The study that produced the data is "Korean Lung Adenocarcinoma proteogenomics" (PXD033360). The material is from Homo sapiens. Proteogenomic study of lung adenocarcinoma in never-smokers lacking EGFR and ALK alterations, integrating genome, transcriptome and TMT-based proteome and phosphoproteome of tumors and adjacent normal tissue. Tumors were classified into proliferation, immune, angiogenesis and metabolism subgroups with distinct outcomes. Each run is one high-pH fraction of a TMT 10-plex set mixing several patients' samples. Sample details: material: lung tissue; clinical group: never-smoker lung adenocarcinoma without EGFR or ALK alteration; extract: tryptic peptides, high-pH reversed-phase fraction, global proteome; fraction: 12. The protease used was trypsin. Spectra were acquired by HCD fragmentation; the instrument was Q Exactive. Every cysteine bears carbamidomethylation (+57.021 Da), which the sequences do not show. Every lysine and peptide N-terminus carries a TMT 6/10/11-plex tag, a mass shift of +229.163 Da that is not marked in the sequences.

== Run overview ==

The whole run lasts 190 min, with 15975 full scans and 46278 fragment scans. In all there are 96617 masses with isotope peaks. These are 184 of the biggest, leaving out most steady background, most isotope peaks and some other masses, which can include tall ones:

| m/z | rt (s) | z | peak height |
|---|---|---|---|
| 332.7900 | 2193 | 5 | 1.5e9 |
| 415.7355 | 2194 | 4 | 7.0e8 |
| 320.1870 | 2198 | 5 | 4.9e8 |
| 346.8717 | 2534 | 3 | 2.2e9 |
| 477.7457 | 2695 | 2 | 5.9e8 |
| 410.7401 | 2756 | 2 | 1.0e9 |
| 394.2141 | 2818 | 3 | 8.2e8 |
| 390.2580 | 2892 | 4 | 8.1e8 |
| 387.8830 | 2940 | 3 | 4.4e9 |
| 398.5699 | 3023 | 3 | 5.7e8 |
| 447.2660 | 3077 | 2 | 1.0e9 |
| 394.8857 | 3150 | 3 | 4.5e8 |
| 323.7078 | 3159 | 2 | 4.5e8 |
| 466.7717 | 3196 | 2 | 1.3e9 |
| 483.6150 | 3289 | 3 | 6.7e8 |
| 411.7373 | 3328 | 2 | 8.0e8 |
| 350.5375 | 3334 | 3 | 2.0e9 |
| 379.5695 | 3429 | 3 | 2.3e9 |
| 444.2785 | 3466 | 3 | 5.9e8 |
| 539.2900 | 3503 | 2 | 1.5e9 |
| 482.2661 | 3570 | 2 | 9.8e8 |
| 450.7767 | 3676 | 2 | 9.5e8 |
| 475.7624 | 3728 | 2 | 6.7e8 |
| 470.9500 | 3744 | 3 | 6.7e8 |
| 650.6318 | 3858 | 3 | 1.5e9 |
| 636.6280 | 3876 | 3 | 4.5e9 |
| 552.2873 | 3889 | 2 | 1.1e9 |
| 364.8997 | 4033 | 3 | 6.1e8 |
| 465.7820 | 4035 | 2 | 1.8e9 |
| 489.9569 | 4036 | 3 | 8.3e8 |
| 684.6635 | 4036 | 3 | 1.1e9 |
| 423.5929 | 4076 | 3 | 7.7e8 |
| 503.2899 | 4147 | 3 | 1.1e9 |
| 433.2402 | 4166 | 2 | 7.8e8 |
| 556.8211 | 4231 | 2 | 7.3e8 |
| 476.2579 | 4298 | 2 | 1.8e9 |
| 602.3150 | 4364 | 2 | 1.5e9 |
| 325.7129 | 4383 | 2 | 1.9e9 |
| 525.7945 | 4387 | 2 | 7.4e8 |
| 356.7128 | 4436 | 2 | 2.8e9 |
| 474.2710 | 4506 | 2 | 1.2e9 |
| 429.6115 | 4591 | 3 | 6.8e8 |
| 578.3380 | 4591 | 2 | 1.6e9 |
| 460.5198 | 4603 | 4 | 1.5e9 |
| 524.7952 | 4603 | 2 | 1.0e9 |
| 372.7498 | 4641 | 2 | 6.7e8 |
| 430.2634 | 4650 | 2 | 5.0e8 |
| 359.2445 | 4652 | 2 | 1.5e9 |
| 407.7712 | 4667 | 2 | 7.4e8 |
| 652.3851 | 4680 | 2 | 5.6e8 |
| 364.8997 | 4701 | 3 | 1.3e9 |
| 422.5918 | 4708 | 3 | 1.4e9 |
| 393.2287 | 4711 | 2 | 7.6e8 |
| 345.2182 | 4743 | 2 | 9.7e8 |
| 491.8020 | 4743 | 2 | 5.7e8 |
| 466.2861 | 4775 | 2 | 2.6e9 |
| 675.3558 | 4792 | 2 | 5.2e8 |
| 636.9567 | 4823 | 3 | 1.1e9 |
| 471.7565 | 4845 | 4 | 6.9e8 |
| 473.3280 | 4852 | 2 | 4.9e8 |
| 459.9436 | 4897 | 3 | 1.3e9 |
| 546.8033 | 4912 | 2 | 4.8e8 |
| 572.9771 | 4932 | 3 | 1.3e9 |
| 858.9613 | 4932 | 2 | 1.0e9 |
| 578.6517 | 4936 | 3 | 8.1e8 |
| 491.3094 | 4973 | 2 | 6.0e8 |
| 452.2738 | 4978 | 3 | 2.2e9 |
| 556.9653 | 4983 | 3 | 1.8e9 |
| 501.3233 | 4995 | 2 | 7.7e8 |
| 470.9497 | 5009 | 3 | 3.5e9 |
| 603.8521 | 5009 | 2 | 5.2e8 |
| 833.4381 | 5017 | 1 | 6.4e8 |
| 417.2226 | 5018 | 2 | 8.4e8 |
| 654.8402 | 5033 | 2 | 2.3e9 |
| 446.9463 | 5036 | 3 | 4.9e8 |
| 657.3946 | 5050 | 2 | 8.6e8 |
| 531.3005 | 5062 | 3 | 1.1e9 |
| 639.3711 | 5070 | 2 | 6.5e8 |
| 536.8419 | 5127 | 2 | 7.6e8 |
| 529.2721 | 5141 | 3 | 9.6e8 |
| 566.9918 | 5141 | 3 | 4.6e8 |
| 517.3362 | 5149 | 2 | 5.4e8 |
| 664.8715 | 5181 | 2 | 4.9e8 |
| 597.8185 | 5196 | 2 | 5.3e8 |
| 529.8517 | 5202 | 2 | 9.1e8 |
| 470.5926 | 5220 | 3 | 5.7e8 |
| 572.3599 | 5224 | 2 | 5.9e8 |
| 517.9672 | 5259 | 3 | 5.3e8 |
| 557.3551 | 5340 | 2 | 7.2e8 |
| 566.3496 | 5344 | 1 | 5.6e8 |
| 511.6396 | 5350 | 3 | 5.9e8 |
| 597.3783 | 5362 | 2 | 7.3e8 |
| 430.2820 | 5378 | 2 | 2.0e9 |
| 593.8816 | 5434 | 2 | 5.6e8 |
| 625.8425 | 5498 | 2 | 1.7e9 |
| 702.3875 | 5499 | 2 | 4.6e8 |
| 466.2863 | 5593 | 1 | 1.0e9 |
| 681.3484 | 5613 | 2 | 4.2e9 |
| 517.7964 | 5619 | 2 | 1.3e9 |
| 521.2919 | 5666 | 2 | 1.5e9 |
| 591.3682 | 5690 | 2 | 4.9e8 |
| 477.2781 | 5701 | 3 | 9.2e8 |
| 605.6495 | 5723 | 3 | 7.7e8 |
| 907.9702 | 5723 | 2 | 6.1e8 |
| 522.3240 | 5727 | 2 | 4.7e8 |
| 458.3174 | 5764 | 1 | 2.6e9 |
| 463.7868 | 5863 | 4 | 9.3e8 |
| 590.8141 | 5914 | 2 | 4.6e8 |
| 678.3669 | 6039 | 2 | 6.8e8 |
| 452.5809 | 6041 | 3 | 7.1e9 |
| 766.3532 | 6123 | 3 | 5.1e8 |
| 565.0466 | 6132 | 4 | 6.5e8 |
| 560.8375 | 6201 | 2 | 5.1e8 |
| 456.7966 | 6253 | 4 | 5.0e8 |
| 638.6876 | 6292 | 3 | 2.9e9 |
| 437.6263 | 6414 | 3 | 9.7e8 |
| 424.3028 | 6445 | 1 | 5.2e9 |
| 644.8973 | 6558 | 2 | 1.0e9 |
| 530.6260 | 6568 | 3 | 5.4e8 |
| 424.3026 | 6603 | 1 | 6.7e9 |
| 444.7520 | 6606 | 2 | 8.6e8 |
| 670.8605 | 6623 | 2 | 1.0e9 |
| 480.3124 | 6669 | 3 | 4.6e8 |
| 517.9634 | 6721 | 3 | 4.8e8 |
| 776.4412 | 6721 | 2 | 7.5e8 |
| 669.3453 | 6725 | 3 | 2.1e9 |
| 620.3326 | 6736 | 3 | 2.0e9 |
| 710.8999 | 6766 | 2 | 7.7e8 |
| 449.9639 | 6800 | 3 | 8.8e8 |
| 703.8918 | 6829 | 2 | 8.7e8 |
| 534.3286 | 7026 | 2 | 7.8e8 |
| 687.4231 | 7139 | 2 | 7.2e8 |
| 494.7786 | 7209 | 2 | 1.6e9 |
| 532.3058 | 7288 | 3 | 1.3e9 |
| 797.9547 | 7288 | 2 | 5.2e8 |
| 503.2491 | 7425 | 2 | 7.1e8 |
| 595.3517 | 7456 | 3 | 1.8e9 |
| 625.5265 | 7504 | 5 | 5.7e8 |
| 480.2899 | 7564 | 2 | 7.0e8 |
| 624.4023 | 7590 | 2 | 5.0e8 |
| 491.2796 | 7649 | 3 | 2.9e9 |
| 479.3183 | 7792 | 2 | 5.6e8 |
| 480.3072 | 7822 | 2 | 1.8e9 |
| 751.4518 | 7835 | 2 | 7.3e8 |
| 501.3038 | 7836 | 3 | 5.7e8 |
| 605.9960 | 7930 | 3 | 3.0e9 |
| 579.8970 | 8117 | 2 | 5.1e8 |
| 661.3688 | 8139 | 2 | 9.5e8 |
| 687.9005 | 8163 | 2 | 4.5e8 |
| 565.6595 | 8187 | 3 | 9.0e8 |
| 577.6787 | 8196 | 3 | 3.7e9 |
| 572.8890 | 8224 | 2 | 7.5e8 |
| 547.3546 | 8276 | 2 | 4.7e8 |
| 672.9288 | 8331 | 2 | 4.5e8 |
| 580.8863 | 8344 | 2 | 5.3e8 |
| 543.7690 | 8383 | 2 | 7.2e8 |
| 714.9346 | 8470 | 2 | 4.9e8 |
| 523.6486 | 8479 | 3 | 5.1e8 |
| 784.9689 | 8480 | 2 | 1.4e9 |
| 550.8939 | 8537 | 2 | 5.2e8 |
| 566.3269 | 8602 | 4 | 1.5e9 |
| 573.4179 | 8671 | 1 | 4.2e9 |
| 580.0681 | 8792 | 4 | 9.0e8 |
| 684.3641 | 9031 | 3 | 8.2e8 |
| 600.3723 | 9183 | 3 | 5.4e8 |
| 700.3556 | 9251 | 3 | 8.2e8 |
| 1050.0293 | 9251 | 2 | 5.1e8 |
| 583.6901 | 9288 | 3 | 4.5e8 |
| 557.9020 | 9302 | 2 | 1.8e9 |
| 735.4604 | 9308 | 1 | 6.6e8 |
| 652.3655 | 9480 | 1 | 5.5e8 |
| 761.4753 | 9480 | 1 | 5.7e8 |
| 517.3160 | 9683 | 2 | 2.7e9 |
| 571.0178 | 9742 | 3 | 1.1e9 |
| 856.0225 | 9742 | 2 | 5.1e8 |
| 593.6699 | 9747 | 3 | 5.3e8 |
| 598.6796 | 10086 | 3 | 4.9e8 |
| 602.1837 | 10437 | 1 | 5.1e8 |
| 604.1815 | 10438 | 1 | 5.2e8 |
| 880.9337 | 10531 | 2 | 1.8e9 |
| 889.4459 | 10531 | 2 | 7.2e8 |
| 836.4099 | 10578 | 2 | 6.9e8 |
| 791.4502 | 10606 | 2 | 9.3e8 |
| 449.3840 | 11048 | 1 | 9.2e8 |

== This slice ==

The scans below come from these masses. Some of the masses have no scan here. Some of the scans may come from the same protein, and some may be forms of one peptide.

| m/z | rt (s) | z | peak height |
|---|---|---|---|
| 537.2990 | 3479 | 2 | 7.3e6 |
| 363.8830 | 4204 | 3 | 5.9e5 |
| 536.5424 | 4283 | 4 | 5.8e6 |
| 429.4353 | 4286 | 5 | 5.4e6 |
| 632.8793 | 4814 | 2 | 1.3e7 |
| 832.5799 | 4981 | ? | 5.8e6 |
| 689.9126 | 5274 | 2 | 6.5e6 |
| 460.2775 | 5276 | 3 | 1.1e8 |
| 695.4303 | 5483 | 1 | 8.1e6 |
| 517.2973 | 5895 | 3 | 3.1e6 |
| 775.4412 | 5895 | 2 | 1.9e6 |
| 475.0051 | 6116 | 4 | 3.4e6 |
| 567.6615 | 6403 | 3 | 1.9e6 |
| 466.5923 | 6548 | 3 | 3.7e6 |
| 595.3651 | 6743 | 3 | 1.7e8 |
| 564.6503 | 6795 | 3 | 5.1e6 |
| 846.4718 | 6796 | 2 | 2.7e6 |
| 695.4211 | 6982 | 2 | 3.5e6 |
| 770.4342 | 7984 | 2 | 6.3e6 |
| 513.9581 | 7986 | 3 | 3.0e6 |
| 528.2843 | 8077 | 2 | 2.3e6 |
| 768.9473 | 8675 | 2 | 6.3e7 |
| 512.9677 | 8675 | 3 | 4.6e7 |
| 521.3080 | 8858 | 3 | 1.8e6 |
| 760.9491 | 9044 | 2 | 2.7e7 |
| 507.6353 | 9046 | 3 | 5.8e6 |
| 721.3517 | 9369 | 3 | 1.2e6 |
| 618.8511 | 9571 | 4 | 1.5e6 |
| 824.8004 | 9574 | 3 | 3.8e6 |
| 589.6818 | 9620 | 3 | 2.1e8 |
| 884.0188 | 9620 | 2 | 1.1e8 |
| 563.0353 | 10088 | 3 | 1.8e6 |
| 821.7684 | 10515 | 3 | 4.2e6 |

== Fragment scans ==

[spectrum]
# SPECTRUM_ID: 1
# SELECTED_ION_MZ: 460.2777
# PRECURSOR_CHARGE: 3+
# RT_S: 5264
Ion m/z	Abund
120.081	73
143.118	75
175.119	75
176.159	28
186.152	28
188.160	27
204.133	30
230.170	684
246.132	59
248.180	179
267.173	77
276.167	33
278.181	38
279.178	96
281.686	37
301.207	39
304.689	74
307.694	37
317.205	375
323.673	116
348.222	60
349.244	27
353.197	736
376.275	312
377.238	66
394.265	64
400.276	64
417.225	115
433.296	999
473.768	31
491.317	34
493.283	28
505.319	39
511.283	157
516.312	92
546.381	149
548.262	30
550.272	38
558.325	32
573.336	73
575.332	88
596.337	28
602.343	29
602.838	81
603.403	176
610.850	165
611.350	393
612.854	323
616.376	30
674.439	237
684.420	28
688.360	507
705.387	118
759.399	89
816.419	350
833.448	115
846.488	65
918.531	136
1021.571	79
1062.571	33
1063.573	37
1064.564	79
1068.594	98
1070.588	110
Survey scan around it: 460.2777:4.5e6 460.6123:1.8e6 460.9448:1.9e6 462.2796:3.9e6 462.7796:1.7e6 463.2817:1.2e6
Annotated peaks: 376.275 -> y1 +K; 433.296 -> y2 +G; 546.381 -> y3 +L; 603.403 -> y4 +G; 674.439 -> y5 +A; 846.488 -> y7 +GD; 377.238 -> b1 +F; 267.173 -> b2²⁺ +R; 705.387 -> b4 +GD; 353.197 -> b4²⁺; 833.448 -> b6 +AG; 417.225 -> b6²⁺; 473.768 -> b7²⁺ +L; 516.312 -> b2-NH3; 573.336 -> b3-NH3; 688.360 -> b4-NH3; 759.399 -> b5-NH3; 816.419 -> b6-NH3; 349.244 -> a1; 120.081 -> F immonium; 230.170 -> whole tag
Peptide call: FRGDAGLGK (very strong)

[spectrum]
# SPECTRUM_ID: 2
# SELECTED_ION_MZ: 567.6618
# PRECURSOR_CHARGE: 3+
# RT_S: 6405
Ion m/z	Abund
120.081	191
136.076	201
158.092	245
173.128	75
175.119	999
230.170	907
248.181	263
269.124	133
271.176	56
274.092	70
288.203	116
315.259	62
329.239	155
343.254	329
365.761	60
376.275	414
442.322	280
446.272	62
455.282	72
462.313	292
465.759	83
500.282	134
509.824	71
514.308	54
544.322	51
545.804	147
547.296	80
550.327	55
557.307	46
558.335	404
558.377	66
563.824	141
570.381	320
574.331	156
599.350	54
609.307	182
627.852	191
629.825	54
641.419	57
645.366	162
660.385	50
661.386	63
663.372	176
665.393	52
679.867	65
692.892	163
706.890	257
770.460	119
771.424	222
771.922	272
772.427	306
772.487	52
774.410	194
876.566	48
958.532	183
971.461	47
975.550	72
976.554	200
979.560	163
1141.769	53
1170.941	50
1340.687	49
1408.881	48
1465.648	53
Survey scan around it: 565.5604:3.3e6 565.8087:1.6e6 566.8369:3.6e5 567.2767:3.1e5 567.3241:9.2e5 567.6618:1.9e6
Annotated peaks: 175.119 -> y1 +R; 288.203 -> y2 +L; 446.272 -> y4 +AS; 574.331 -> y5 +Q; 645.366 -> y6 +A; 774.410 -> y7 +E; 465.759 -> y8²⁺ +R; 629.825 -> y11²⁺ +QAE; 343.254 -> b1 +L; 442.322 -> b2 +V; 570.381 -> b3 +Q; 641.419 -> b4 +A; 770.460 -> b5 +E; 563.824 -> b8²⁺ +REA; 627.852 -> b9²⁺ +Q; 663.372 -> b10²⁺ +A; 706.890 -> b11²⁺ +S; 158.092 -> y1-NH3; 271.176 -> y2-NH3; 557.307 -> y5-NH3; 1340.687 -> y12-NH3; 315.259 -> a1; 230.170 -> whole tag
Peptide call: LVQAEREAQASLR isolated at M+1 (very strong)

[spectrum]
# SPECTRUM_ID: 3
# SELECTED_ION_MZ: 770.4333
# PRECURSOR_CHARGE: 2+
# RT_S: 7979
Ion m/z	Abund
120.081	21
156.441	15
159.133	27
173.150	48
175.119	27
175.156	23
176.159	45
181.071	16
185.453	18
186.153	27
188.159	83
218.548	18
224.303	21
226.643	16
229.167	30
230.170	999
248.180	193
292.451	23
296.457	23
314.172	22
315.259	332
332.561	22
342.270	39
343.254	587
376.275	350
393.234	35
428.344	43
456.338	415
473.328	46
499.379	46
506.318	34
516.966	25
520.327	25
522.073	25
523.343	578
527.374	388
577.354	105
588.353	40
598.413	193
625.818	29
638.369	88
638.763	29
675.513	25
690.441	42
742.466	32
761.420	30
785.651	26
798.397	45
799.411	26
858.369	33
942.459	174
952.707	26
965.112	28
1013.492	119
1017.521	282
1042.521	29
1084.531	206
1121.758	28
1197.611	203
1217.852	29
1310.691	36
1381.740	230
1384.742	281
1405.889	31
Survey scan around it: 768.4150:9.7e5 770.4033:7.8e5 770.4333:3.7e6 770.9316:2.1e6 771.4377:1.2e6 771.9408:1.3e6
Annotated peaks: 376.275 -> y1 +K; 523.343 -> y2 +F; 638.369 -> y3 +D; 798.397 -> y4 +C; 942.459 -> y6 +GS; 1013.492 -> y7 +A; 1084.531 -> y8 +A; 1197.611 -> y9 +L; 343.254 -> b1 +L; 456.338 -> b2 +L; 527.374 -> b3 +A; 598.413 -> b4 +A; 742.466 -> b6 +GS; 1017.521 -> b8 +CD; 506.318 -> y2-NH3; 315.259 -> a1; 428.344 -> a2; 499.379 -> a3; 761.420 -> prec-H2O²⁺; 120.081 -> F immonium; 230.170 -> whole tag
Peptide call: LLAAGSCDFK (very strong)

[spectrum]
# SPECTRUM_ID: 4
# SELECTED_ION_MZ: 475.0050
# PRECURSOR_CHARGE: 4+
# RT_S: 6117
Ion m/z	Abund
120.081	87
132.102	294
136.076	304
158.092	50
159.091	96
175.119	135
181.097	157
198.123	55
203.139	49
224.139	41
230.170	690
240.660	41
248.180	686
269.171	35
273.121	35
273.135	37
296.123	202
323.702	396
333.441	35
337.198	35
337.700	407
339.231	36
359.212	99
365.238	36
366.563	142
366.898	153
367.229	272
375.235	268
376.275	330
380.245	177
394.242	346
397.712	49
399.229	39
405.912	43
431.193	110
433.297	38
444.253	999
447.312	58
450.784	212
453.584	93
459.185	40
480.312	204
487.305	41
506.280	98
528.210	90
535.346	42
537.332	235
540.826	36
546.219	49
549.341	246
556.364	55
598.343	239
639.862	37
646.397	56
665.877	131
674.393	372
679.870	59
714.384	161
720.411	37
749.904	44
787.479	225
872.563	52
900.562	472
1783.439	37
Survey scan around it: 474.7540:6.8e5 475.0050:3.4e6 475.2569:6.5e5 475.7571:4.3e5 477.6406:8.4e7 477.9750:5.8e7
Annotated peaks: 132.102 -> y1 +I; 203.139 -> y2 +A; 367.229 -> b1 +H; 480.312 -> b2 +I; 240.660 -> b2²⁺; 537.332 -> b3 +G; 269.171 -> b3²⁺; 674.393 -> b4 +H; 337.700 -> b4²⁺; 787.479 -> b5 +L; 394.242 -> b5²⁺; 900.562 -> b6 +L; 450.784 -> b6²⁺; 339.231 -> a1; 646.397 -> a4; 872.563 -> a6; 273.121 -> SAN internal; 136.076 -> Y immonium; 230.170 -> whole tag
Peptide call: HIGHLLPM(+15.99)DYSANAI (moderate); or HIGHLLP(+15.99)MDYSANAI (very weak)
Positional isomers that this scan does not fully resolve.

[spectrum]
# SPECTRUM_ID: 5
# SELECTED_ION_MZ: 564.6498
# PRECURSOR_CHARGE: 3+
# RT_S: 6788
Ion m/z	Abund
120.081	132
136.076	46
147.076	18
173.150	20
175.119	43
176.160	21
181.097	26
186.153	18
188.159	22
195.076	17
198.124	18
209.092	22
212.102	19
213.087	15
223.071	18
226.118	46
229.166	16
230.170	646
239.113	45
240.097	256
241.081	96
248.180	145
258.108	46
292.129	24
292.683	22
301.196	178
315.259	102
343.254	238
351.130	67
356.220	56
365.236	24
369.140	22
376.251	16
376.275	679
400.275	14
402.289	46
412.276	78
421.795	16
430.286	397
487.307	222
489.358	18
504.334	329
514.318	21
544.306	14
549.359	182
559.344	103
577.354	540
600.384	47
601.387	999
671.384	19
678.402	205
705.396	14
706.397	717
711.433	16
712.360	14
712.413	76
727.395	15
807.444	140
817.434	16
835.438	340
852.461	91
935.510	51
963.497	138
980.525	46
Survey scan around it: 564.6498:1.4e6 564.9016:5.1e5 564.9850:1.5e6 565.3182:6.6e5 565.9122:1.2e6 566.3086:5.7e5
Annotated peaks: 376.275 -> y1 +K; 504.334 -> y2 +Q; 601.387 -> y3 +P; 301.196 -> y3²⁺; 343.254 -> b1 +L; 430.286 -> b2 +S; 577.354 -> b3 +F; 706.397 -> b4 +E; 835.438 -> b5 +E; 963.497 -> b6 +Q; 487.307 -> y2-NH3; 292.683 -> y3-NH3²⁺; 711.433 -> y4-H2O; 712.413 -> y4-NH3; 412.276 -> b2-H2O; 559.344 -> b3-H2O; 817.434 -> b5-H2O; 315.259 -> a1; 402.289 -> a2; 549.359 -> a3; 678.402 -> a4; 807.444 -> a5; 198.124 -> QP-CO internal; 226.118 -> QP internal; 240.097 -> EQ-H2O internal; 258.108 -> EQ internal; 120.081 -> F immonium; 230.170 -> whole tag
Peptide call: LSFEEQQPQK (very strong)

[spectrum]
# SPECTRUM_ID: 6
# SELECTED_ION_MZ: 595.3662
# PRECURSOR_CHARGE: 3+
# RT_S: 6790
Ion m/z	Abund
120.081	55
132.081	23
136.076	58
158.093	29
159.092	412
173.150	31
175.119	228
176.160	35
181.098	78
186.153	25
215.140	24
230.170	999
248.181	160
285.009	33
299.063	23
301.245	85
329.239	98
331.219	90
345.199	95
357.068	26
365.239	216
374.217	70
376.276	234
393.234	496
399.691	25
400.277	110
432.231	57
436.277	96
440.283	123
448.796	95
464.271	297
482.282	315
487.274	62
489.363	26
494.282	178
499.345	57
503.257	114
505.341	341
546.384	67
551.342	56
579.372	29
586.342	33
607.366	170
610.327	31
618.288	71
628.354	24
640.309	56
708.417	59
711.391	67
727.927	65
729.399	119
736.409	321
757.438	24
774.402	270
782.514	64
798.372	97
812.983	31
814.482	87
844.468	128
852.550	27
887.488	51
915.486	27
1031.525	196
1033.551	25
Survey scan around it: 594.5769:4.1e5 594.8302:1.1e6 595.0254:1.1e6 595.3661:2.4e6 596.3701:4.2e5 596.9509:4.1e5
Annotated peaks: 376.276 -> y1 +K; 489.363 -> y2 +L; 546.384 -> y3 +G; 448.796 -> y6²⁺ +PPR; 505.341 -> y7²⁺ +I; 727.927 -> y11²⁺; 329.239 -> b1 +V; 400.277 -> b2 +A; 499.345 -> b3 +V; 774.402 -> b5 +CD; 887.488 -> b6 +I; 782.514 -> y5-NH3; 440.283 -> y6-NH3²⁺; 301.245 -> a1; 230.170 -> whole tag
Peptide call: VAVCDIPPRGLK isolated at M+1 (strong)

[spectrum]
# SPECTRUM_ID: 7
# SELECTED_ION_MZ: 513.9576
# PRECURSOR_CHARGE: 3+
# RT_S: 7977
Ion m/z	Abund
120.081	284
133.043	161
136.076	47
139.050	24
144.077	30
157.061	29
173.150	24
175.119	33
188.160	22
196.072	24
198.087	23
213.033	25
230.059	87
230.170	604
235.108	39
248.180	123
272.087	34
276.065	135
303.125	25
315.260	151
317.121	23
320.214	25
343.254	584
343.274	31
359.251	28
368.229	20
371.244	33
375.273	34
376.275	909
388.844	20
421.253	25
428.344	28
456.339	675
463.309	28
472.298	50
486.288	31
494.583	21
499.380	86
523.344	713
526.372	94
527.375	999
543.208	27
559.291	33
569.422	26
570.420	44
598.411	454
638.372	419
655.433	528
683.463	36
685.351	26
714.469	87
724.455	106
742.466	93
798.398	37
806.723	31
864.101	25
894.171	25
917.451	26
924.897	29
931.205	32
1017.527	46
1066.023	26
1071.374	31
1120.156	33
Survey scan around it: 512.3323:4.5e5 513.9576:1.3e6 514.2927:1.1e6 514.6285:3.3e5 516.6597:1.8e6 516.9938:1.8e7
Same neutral mass as scan 3, at another charge and at about the same time. The peaks in common include scan 3's b3, b4, b6, b8, y1, y2, y3 and y4.
Annotated peaks: 376.275 -> y1 +K; 523.344 -> y2 +F; 638.372 -> y3 +D; 798.398 -> y4 +C; 343.254 -> b1 +L; 456.339 -> b2 +L; 527.375 -> b3 +A; 598.411 -> b4 +A; 655.433 -> b5 +G; 742.466 -> b6 +S; 1017.527 -> b8 +CD; 359.251 -> y1-NH3; 724.455 -> b6-H2O; 315.260 -> a1; 428.344 -> a2; 499.380 -> a3; 570.420 -> a4; 714.469 -> a6; 276.065 -> CD internal; 120.081 -> F immonium; 133.043 -> C(cam) immonium; 230.170 -> whole tag
Peptide call: LLAAGSCDFK (very strong)

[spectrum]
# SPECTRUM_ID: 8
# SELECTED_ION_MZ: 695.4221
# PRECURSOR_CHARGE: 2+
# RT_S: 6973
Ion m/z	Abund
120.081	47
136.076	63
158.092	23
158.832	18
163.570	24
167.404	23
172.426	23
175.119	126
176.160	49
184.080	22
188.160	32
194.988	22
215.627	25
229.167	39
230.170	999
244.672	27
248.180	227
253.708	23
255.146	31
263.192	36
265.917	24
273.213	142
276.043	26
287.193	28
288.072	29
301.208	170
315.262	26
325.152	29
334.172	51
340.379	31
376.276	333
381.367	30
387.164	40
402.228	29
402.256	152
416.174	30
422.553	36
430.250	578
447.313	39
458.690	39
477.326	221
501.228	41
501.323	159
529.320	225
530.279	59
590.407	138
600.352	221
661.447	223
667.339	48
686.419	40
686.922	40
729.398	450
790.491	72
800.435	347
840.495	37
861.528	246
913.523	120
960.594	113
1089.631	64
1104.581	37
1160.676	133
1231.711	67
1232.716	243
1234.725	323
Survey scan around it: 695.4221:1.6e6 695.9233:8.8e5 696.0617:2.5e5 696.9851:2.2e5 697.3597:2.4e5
Annotated peaks: 376.276 -> y1 +K; 477.326 -> y2 +T; 590.407 -> y3 +L; 661.447 -> y4 +A; 790.491 -> y5 +E; 861.528 -> y6 +A; 960.594 -> y7 +V; 1089.631 -> y8 +E; 301.208 -> b1 +A; 430.250 -> b2 +E; 529.320 -> b3 +V; 600.352 -> b4 +A; 729.398 -> b5 +E; 800.435 -> b6 +A; 913.523 -> b7 +L; 273.213 -> a1; 402.256 -> a2; 501.323 -> a3; 686.419 -> prec-H2O²⁺; 230.170 -> whole tag; 686.922 -> prec-H2O²⁺ M+1
Peptide call: AEVAEALTK (very strong)

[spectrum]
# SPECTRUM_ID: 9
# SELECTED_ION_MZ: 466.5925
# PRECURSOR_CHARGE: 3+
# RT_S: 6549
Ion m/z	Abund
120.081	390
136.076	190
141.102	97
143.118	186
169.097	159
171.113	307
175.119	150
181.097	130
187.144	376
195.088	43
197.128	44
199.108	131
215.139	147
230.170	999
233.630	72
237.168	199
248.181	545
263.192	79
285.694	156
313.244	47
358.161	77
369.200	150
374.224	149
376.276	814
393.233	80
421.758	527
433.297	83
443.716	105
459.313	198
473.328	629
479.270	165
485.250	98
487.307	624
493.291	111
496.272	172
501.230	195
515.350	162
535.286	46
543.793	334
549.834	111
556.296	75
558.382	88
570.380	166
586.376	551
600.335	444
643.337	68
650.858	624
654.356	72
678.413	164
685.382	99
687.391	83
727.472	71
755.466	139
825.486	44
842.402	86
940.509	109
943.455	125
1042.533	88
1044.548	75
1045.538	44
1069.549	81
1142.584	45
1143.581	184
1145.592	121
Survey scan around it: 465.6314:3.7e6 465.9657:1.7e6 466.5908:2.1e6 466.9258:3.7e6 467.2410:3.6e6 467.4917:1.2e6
Annotated peaks: 376.276 -> y1 +K; 473.328 -> y2 +P; 237.168 -> y2²⁺; 570.380 -> y3 +P; 285.694 -> y3²⁺; 393.233 -> b1 +Y; 120.081 -> F immonium; 136.076 -> Y immonium; 230.170 -> whole tag
Peptide call: YFQCPPK (moderate)

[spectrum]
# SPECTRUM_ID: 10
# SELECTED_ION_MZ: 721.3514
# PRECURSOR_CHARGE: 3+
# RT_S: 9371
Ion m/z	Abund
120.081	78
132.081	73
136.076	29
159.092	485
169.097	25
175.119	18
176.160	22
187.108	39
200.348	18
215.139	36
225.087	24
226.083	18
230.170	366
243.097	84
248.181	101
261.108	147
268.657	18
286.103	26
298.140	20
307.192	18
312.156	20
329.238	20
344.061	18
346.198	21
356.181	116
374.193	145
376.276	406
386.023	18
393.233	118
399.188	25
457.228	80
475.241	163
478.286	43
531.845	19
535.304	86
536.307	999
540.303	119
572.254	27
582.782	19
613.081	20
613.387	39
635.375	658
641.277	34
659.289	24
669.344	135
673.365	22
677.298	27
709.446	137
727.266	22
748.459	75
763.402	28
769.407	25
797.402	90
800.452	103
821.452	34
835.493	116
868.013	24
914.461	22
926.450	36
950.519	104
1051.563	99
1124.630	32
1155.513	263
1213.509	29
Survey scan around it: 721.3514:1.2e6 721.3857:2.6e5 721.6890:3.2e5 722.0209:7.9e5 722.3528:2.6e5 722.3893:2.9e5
Annotated peaks: 376.276 -> y1 +K; 536.307 -> y2 +C; 268.657 -> y2²⁺; 635.375 -> y3 +V; 821.452 -> y4 +W; 393.233 -> b1 +Y; 540.303 -> b2 +F; 669.344 -> b3 +E; 797.402 -> b4 +Q; 926.450 -> b5 +E; 1155.513 -> b7 +ND; 769.407 -> a4; 120.081 -> F immonium; 136.076 -> Y immonium; 159.092 -> W immonium; 230.170 -> whole tag
Peptide call: YFEQENDWWVCK (very strong)

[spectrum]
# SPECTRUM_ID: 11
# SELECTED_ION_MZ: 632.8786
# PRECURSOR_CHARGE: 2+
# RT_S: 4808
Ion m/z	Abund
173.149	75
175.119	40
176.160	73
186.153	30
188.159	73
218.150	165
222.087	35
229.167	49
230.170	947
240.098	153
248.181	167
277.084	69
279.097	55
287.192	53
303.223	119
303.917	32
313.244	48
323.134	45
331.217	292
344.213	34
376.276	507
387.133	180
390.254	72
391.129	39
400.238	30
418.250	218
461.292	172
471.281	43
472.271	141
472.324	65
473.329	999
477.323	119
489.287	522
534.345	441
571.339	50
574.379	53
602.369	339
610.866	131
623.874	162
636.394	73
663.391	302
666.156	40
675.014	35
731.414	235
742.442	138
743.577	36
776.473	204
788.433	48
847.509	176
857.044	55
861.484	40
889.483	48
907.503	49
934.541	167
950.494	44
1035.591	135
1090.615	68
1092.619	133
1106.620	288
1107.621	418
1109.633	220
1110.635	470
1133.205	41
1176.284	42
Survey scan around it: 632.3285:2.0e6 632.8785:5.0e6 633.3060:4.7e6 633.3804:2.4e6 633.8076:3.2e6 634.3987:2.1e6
Annotated peaks: 376.276 -> y1 +K; 477.323 -> y2 +T; 534.345 -> y3 +G; 663.391 -> y4 +E; 776.473 -> y5 +I; 847.509 -> y6 +A; 934.541 -> y7 +S; 331.217 -> b1 +T; 418.250 -> b2 +S; 489.287 -> b3 +A; 602.369 -> b4 +I; 731.414 -> b5 +E; 788.433 -> b6 +G; 889.483 -> b7 +T; 400.238 -> b2-H2O; 471.281 -> b3-H2O; 303.223 -> a1; 390.254 -> a2; 461.292 -> a3; 574.379 -> a4; 861.484 -> a7; 623.874 -> prec-H2O²⁺; 230.170 -> whole tag
Peptide call: TSAIEGTK (very strong)

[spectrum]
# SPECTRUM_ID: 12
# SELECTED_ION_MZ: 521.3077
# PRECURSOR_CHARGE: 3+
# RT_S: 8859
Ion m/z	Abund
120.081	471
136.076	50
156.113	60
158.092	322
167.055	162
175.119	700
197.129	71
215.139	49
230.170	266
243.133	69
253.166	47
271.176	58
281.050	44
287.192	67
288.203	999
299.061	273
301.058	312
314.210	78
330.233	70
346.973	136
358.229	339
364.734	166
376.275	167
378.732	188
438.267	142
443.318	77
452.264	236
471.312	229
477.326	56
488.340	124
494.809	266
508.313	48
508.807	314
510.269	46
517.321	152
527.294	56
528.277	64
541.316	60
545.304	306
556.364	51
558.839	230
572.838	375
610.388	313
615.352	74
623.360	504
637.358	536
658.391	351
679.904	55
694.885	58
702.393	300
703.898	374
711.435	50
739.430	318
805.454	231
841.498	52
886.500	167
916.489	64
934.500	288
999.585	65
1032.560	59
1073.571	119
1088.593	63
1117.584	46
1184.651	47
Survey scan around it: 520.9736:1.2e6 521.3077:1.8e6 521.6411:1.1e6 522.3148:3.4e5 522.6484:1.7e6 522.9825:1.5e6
Annotated peaks: 175.119 -> y1 +R; 288.203 -> y2 +L; 545.304 -> y4 +QE; 658.391 -> y5 +L; 805.454 -> y6 +F; 934.500 -> y7 +E; 287.192 -> b1 +G; 358.229 -> b2 +A; 471.312 -> b3 +L; 314.210 -> b4²⁺ +R; 378.732 -> b5²⁺ +E; 452.264 -> b6²⁺ +F; 508.807 -> b7²⁺ +L; 572.838 -> b8²⁺ +Q; 637.358 -> b9²⁺ +E; 158.092 -> y1-NH3; 271.176 -> y2-NH3; 527.294 -> y4-H2O; 528.277 -> y4-NH3; 916.489 -> y7-H2O; 1073.571 -> y8-NH3; 610.388 -> b4-NH3; 739.430 -> b5-NH3; 886.500 -> b6-NH3; 999.585 -> b7-NH3; 330.233 -> a2; 443.318 -> a3; 215.139 -> EL-CO internal; 243.133 -> EL internal; 120.081 -> F immonium; 230.170 -> whole tag
Peptide call: GALREFLQELR isolated at M+1 (very strong)

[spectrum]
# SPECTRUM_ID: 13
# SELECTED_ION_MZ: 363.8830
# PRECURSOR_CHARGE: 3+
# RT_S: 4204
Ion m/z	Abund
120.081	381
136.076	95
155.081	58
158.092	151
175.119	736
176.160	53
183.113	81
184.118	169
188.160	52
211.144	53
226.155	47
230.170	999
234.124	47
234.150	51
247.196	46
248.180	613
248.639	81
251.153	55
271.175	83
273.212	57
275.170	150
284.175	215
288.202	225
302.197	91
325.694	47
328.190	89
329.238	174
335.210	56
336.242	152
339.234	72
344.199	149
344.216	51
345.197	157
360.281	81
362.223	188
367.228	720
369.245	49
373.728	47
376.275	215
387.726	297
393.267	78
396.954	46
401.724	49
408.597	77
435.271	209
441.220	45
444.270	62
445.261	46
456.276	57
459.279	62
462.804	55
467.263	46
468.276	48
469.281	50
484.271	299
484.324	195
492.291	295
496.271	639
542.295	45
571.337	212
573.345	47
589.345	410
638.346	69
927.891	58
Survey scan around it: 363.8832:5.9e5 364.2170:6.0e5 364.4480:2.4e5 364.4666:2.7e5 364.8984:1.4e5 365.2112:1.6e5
Annotated peaks: 175.119 -> y1 +R; 288.202 -> y2 +I; 435.271 -> y3 +F; 492.291 -> y4 +G; 589.345 -> y5 +P; 345.197 -> b1 +D; 251.153 -> b2²⁺ +R; 328.190 -> b4²⁺ +PG; 401.724 -> b5²⁺ +F; 158.092 -> y1-NH3; 271.175 -> y2-NH3; 484.271 -> b2-NH3; 638.346 -> b4-NH3; 120.081 -> F immonium; 230.170 -> whole tag
Peptide call: DRPGFIR (very strong)

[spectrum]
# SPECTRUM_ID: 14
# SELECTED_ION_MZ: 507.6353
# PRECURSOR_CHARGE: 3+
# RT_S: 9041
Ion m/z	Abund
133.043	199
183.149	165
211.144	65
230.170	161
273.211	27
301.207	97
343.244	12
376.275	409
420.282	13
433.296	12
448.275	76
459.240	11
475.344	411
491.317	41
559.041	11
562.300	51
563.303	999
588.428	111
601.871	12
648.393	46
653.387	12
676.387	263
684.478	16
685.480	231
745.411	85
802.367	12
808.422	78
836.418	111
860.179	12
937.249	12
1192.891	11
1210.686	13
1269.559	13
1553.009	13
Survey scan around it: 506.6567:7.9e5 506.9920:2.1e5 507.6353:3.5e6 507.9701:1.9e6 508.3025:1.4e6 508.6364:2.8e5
Annotated peaks: 376.275 -> y1 +K; 475.344 -> y2 +V; 588.428 -> y3 +L; 685.480 -> y4 +P; 343.244 -> y4²⁺; 301.207 -> b1 +A; 448.275 -> b2 +F; 563.303 -> b3 +D; 676.387 -> b4 +I; 836.418 -> b5 +C; 273.211 -> a1; 420.282 -> a2; 648.393 -> a4; 808.422 -> a5; 183.149 -> PL-CO internal; 211.144 -> PL internal; 133.043 -> C(cam) immonium; 230.170 -> whole tag
Peptide call: AFDICPLVK (very strong)

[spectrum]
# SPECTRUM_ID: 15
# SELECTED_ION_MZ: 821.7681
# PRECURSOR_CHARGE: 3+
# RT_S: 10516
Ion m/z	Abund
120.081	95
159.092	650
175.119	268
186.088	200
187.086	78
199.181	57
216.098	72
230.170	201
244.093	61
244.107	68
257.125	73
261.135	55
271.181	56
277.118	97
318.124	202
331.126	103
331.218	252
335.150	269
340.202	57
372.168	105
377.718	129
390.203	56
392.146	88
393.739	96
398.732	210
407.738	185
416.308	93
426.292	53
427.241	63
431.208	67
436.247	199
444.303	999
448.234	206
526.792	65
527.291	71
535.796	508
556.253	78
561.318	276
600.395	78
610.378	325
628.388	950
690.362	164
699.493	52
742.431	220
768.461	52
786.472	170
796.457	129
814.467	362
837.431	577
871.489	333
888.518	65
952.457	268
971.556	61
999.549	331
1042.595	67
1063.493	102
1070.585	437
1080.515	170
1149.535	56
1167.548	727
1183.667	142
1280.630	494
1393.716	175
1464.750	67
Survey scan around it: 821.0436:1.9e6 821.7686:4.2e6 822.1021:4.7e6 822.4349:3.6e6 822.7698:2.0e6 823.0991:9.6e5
Annotated peaks: 175.119 -> y1 +R; 335.150 -> y2 +C; 448.234 -> y3 +L; 561.318 -> y4 +L; 690.362 -> y5 +E; 837.431 -> y6 +F; 952.457 -> y7 +D; 1080.515 -> y8 +Q; 1167.548 -> y9 +S; 1280.630 -> y10 +L; 1393.716 -> y11 +L; 1464.750 -> y12 +A; 331.218 -> b1 +T; 444.303 -> b2 +L; 628.388 -> b4 +PS; 814.467 -> b5 +W; 871.489 -> b6 +G; 999.549 -> b7 +Q; 1070.585 -> b8 +A; 1183.667 -> b9 +L; 318.124 -> y2-NH3; 431.208 -> y3-NH3; 1063.493 -> y8-NH3; 1149.535 -> y9-H2O; 426.292 -> b2-H2O; 610.378 -> b4-H2O; 796.457 -> b5-H2O; 416.308 -> a2; 600.395 -> a4; 786.472 -> a5; 971.556 -> a7; 1042.595 -> a8; 186.088 -> GQ internal; 216.098 -> SQ internal; 244.093 -> QD internal; 244.107 -> WG internal; 257.125 -> GQA internal; 277.118 -> FE internal; 331.126 -> SQD internal; 372.168 -> WGQ internal; 390.203 -> FEL internal; 392.146 -> DFE internal; 556.253 -> PSWGQ internal; 120.081 -> F immonium; 159.092 -> W immonium; 230.170 -> whole tag
Peptide call: TLPSWGQALLSQDFELLCR (very strong)

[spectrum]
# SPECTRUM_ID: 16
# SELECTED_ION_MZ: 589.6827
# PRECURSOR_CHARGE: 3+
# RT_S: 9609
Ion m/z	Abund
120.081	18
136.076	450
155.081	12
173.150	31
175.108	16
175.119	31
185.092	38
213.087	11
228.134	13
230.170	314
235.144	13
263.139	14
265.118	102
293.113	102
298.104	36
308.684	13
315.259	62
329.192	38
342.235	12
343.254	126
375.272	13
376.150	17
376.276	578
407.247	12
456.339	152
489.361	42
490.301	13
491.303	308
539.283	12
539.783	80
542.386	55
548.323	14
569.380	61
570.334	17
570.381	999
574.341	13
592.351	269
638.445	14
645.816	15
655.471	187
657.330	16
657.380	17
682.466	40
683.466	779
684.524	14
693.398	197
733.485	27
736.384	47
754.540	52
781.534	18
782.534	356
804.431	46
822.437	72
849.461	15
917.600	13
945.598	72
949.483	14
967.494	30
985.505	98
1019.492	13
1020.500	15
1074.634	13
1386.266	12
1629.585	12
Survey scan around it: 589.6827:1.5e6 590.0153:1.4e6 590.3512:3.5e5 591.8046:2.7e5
Annotated peaks: 376.276 -> y1 +K; 491.303 -> y2 +D; 592.351 -> y3 +T; 693.398 -> y4 +T; 822.437 -> y5 +E; 985.505 -> y6 +Y; 343.254 -> b1 +L; 456.339 -> b2 +L; 570.381 -> b3 +N; 683.466 -> b4 +L; 782.534 -> b5 +V; 945.598 -> b6 +Y; 1074.634 -> b7 +E; 574.341 -> y3-H2O; 804.431 -> y5-H2O; 967.494 -> y6-H2O; 315.259 -> a1; 542.386 -> a3; 655.471 -> a4; 754.540 -> a5; 917.600 -> a6; 228.134 -> LN internal; 235.144 -> VY-CO internal; 263.139 -> VY internal; 265.118 -> YE-CO internal; 293.113 -> YE internal; 136.076 -> Y immonium; 230.170 -> whole tag
Peptide call: LLNLVYETTDK (very strong)

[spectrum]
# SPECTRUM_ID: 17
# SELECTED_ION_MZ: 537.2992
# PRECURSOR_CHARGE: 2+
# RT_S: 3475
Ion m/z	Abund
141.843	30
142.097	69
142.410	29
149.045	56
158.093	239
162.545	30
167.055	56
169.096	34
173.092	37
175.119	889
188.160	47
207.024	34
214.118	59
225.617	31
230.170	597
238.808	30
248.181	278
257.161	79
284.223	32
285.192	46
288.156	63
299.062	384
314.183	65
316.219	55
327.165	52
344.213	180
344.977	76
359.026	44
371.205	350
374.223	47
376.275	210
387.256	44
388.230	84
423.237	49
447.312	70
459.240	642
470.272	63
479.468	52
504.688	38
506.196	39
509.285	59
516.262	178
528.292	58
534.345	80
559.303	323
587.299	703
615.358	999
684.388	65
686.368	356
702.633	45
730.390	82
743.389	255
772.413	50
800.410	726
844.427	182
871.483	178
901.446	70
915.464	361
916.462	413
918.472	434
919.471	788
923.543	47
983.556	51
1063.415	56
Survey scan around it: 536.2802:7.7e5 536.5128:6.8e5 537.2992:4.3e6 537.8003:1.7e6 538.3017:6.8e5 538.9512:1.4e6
Annotated peaks: 175.119 -> y1 +R; 388.230 -> y4 +GGV; 615.358 -> y7 +GAV; 730.390 -> y8 +D; 344.213 -> b1 +N; 459.240 -> b2 +D; 516.262 -> b3 +G; 587.299 -> b4 +A; 686.368 -> b5 +V; 743.389 -> b6 +G; 800.410 -> b7 +G; 158.093 -> y1-NH3; 257.161 -> y2-NH3; 314.183 -> y3-NH3; 371.205 -> y4-NH3; 470.272 -> y5-NH3; 316.219 -> a1; 559.303 -> a4; 772.413 -> a7; 528.292 -> prec-H2O²⁺; 214.118 -> VGG internal; 230.170 -> whole tag
Peptide call: NDGAVGGVR (very strong)

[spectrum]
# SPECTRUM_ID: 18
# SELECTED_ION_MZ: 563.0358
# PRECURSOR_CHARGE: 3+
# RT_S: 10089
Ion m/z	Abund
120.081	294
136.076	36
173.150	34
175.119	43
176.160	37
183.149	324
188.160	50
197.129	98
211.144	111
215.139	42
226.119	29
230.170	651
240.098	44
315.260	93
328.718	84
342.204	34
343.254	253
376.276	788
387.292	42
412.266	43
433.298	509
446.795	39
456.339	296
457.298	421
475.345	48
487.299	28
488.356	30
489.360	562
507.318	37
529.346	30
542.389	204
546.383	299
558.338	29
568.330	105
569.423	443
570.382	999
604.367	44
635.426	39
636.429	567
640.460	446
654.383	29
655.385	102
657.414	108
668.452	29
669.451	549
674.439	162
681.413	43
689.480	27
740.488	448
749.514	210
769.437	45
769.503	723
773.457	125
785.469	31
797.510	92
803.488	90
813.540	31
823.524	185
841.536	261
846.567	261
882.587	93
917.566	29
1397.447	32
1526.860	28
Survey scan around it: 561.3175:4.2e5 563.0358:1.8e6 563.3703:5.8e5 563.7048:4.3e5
Annotated peaks: 376.276 -> y1 +K; 489.360 -> y2 +L; 636.429 -> y3 +F; 749.514 -> y4 +L; 846.567 -> y5 +P; 343.254 -> b1 +L; 457.298 -> b2 +N; 570.382 -> b3 +L; 669.451 -> b4 +V; 740.488 -> b5 +A; 841.536 -> b6 +T; 823.524 -> b6-H2O; 315.260 -> a1; 542.389 -> a3; 813.540 -> a6; 183.149 -> PL-CO internal; 211.144 -> PL internal; 120.081 -> F immonium; 230.170 -> whole tag
Peptide call: LNLVATPLFLK (very strong)

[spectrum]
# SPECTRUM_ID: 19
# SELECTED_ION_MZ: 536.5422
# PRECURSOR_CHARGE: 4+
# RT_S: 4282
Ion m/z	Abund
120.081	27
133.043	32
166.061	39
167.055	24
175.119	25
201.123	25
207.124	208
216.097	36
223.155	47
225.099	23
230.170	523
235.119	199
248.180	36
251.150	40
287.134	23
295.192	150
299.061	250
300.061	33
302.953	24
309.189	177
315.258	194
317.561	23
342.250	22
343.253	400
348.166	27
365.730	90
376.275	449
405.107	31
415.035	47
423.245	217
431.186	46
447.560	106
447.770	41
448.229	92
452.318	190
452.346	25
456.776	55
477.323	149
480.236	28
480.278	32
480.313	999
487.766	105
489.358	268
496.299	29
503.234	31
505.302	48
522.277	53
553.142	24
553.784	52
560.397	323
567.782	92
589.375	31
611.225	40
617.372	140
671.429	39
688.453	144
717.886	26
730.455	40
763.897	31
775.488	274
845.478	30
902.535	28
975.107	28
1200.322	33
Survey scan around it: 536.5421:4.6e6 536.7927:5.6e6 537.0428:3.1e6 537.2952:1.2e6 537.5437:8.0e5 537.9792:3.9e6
Annotated peaks: 376.275 -> y1 +K; 489.358 -> y2 +L; 560.397 -> y3 +A; 688.453 -> y4 +Q; 775.488 -> y5 +S; 456.776 -> y6²⁺ +H; 505.302 -> y7²⁺ +P; 763.897 -> y11²⁺; 343.253 -> b1 +I; 480.313 -> b2 +H; 617.372 -> b3 +H; 309.189 -> b3²⁺; 730.455 -> b4 +L; 365.730 -> b4²⁺; 845.478 -> b5 +D; 423.245 -> b5²⁺; 487.766 -> b6²⁺ +E; 567.782 -> b7²⁺ +C; 671.429 -> y4-NH3; 447.770 -> y6-H2O²⁺; 496.299 -> y7-H2O²⁺; 315.258 -> a1; 452.318 -> a2; 589.375 -> a3; 207.124 -> PH-CO internal; 216.097 -> SQ internal; 223.155 -> HL-CO internal; 225.099 -> HS internal; 235.119 -> PH internal; 251.150 -> HL internal; 287.134 -> SQA internal; 405.107 -> DEC internal; 503.234 -> HHLD internal; 133.043 -> C(cam) immonium; 230.170 -> whole tag
Peptide call: IHHLDECPHSQALK (very strong)

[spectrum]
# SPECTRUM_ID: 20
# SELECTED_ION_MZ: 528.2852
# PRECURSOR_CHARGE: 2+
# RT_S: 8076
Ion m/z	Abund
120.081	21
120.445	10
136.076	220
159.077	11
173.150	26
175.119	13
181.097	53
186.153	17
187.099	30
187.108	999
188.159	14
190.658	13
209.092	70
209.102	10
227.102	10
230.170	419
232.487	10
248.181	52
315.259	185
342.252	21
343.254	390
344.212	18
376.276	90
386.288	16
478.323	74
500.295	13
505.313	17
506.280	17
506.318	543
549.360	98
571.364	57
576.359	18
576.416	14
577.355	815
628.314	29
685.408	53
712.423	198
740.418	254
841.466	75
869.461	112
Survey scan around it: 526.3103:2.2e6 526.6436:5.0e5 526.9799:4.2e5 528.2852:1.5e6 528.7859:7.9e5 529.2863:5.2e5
Annotated peaks: 187.108 -> y2 +PA; 343.254 -> b1 +L; 506.318 -> b2 +Y; 577.355 -> b3 +A; 740.418 -> b4 +Y; 869.461 -> b5 +E; 315.259 -> a1; 478.323 -> a2; 549.360 -> a3; 712.423 -> a4; 841.466 -> a5; 209.092 -> EP-H2O internal; 227.102 -> EP internal; 136.076 -> Y immonium; 230.170 -> whole tag
Peptide call: LYAYEPA (strong)

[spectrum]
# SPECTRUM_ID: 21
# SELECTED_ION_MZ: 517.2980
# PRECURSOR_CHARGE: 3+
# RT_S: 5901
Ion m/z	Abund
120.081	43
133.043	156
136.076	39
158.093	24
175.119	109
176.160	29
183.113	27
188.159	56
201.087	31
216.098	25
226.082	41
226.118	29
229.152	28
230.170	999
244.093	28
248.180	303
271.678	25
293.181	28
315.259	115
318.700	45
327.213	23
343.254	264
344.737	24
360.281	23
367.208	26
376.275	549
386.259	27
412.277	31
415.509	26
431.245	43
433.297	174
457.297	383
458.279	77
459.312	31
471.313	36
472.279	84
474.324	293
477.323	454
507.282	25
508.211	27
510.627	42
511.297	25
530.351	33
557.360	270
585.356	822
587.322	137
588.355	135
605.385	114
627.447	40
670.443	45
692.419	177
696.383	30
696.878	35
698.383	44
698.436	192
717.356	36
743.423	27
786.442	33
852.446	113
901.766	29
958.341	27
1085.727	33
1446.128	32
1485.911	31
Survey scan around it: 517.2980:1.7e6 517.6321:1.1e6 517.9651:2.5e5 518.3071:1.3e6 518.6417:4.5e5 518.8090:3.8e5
Annotated peaks: 376.275 -> y1 +K; 477.323 -> y2 +T; 605.385 -> y3 +Q; 692.419 -> y4 +S; 852.446 -> y5 +C; 343.254 -> b1 +I; 457.297 -> b2 +N; 585.356 -> b3 +Q; 698.436 -> b4 +L; 459.312 -> y2-H2O; 588.355 -> y3-NH3; 315.259 -> a1; 557.360 -> a3; 670.443 -> a4; 511.297 -> prec-H2O³⁺; 216.098 -> SQ internal; 133.043 -> C(cam) immonium; 230.170 -> whole tag
Peptide call: INQLCSQTK (very strong)

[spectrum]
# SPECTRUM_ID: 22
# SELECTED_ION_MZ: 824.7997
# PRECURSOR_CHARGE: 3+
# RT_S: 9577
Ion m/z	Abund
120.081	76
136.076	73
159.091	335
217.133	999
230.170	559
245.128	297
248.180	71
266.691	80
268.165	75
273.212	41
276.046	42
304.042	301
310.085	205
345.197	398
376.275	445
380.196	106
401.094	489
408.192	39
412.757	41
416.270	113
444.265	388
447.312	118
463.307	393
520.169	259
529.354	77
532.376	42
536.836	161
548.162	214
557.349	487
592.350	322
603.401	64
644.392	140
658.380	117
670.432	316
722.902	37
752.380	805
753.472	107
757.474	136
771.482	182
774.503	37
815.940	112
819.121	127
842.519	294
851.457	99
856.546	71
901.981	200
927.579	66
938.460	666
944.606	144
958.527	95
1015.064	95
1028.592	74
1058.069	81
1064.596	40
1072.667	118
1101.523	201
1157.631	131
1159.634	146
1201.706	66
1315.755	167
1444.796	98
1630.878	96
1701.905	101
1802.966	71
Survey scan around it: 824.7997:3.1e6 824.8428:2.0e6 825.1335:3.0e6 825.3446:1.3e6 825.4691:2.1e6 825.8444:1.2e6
Annotated peaks: 376.275 -> y1 +K; 532.376 -> y2 +R; 266.691 -> y2²⁺; 774.503 -> y4 +IE; 944.606 -> y6 +AV; 1072.667 -> y7 +Q; 536.836 -> y7²⁺; 1201.706 -> y8 +E; 1315.755 -> y9 +N; 658.380 -> y9²⁺; 1444.796 -> y10 +E; 722.902 -> y10²⁺; 1630.878 -> y11 +W; 815.940 -> y11²⁺; 1701.905 -> y12 +A; 851.457 -> y12²⁺; 1802.966 -> y13 +T; 901.981 -> y13²⁺; 958.527 -> y14²⁺ +L; 1015.064 -> y15²⁺ +L; 1064.596 -> y16²⁺ +V; 345.197 -> b1 +D; 444.265 -> b2 +V; 557.349 -> b3 +L; 670.432 -> b4 +L; 771.482 -> b5 +T; 842.519 -> b6 +A; 1028.592 -> b7 +W; 1157.631 -> b8 +E; 644.392 -> y3-NH3; 757.474 -> y4-NH3; 856.546 -> y5-NH3; 927.579 -> y6-NH3; 592.350 -> y8-H2O²⁺; 753.472 -> b5-H2O; 416.270 -> a2; 529.354 -> a3; 819.121 -> prec-NH3³⁺; 159.091 -> W immonium; 230.170 -> whole tag
Peptide call: DVLLTAWENEQAVIERK (very strong)

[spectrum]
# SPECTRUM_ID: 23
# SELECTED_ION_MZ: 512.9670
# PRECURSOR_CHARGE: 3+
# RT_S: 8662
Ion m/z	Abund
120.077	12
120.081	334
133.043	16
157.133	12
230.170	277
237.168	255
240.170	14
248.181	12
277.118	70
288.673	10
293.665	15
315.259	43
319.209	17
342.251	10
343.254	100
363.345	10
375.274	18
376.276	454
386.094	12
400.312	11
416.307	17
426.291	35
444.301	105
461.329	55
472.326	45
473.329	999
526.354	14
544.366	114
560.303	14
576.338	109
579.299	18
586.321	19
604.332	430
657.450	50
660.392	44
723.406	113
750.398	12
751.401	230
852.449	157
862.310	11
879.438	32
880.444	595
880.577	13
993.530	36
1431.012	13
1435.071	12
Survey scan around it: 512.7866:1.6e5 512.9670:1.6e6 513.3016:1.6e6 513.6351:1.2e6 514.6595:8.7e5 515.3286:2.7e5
Annotated peaks: 376.276 -> y1 +K; 473.329 -> y2 +P; 237.168 -> y2²⁺; 544.366 -> y3 +A; 657.450 -> y4 +L; 343.254 -> b1 +L; 444.301 -> b2 +T; 604.332 -> b3 +C; 751.401 -> b4 +F; 880.444 -> b5 +E; 993.530 -> b6 +L; 526.354 -> y3-H2O; 426.291 -> b2-H2O; 586.321 -> b3-H2O; 315.259 -> a1; 416.307 -> a2; 576.338 -> a3; 723.406 -> a4; 852.449 -> a5; 277.118 -> FE internal; 120.081 -> F immonium; 133.043 -> C(cam) immonium; 230.170 -> whole tag
Peptide call: LTCFELAPK (very strong)

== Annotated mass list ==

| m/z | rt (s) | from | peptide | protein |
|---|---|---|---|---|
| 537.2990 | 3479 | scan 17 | NDGAVGGVR | CLIP2 |
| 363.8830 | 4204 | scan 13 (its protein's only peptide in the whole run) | DRPGFIR | ZNF805 (or a close relative) (rests on one peptide) |
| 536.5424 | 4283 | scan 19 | IHHLDECPHSQALK | AGR2 |
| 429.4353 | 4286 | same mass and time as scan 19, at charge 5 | IHHLDECPHSQALK | AGR2 |
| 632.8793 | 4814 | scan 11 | TSAIEGTK | CALD1 |
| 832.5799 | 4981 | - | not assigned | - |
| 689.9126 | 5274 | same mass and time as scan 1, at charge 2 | FRGDAGLGK | IFI16 |
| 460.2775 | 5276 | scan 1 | FRGDAGLGK | IFI16 |
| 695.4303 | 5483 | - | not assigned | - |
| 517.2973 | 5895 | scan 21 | INQLCSQTK | IFI16 |
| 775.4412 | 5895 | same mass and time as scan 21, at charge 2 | INQLCSQTK | IFI16 |
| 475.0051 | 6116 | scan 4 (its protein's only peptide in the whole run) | HIGHLLPM(+15.99)DYSANAI (site uncertain) | NAGK (rests on one peptide) |
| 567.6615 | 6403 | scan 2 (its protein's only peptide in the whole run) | LVQAEREAQASLR isolated at M+1 | CROCC (rests on one peptide) |
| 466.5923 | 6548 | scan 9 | YFQCPPK (uncertain) | CLIP2, if the peptide is right |
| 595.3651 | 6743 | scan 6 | VAVCDIPPRGLK isolated at M+1 | TUBB3 (or a close relative) |
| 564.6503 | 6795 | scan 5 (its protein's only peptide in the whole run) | LSFEEQQPQK | TRIM56 (rests on one peptide) |
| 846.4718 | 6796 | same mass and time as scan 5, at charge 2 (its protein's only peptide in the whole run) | LSFEEQQPQK | TRIM56 (rests on one peptide) |
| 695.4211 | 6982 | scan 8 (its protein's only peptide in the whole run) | AEVAEALTK | CROCC (or a close relative) (rests on one peptide) |
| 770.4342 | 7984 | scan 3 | LLAAGSCDFK | ARPC1B (or a close relative) |
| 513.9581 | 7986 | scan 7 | LLAAGSCDFK | ARPC1B (or a close relative) |
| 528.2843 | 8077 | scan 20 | LYAYEPA | AGR2 |
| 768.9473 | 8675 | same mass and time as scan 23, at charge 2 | LTCFELAPK | IFI16 |
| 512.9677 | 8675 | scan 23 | LTCFELAPK | IFI16 |
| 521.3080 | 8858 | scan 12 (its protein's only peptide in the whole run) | GALREFLQELR isolated at M+1 | CROCC (rests on one peptide) |
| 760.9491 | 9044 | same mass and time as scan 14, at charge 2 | AFDICPLVK | C5 |
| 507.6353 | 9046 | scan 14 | AFDICPLVK | C5 |
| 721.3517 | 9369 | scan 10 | YFEQENDWWVCK | ARPC1B |
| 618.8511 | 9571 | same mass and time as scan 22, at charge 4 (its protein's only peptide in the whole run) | DVLLTAWENEQAVIERK | XPC (rests on one peptide) |
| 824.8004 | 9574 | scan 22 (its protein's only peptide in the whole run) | DVLLTAWENEQAVIERK | XPC (rests on one peptide) |
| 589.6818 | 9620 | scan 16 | LLNLVYETTDK | AGR2 |
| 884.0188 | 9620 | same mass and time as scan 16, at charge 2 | LLNLVYETTDK | AGR2 |
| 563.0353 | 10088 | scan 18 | LNLVATPLFLK | C5 |
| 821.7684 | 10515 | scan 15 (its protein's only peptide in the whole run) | TLPSWGQALLSQDFELLCR | MELTF (rests on one peptide) |

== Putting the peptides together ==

- Scans 1, 21 and 23: 3 peptides of Gamma-interferon-inducible protein 16 (IFI16, Q16666). These scans cover residues 56-64, 675-683 and 735-743 of its 785 residues.
- Scans 2, 8 and 12: 3 peptides of Rootletin (CROCC, Q5TZA2). These scans cover residues 704-712, 973-985 and 1509-1519 of its 2017 residues. 1 of the peptides could also come from a close relative.
- Scans 3, 7 and 10: 2 peptides of Actin-related protein 2/3 complex subunit 1B (ARPC1B, O15143). These scans cover residues 124-135 and 156-165 of its 372 residues. 1 of the peptides could also come from a close relative.
- Scans 14 and 18: 2 peptides of Complement C5 (C5, P01031). These scans cover residues 354-364 and 1155-1163 of its 1676 residues.
- Scans 16, 19 and 20: 3 peptides of Anterior gradient protein 2 homolog (AGR2, O95994). These scans cover residues 75-88, 106-116 and 149-155 of its 175 residues.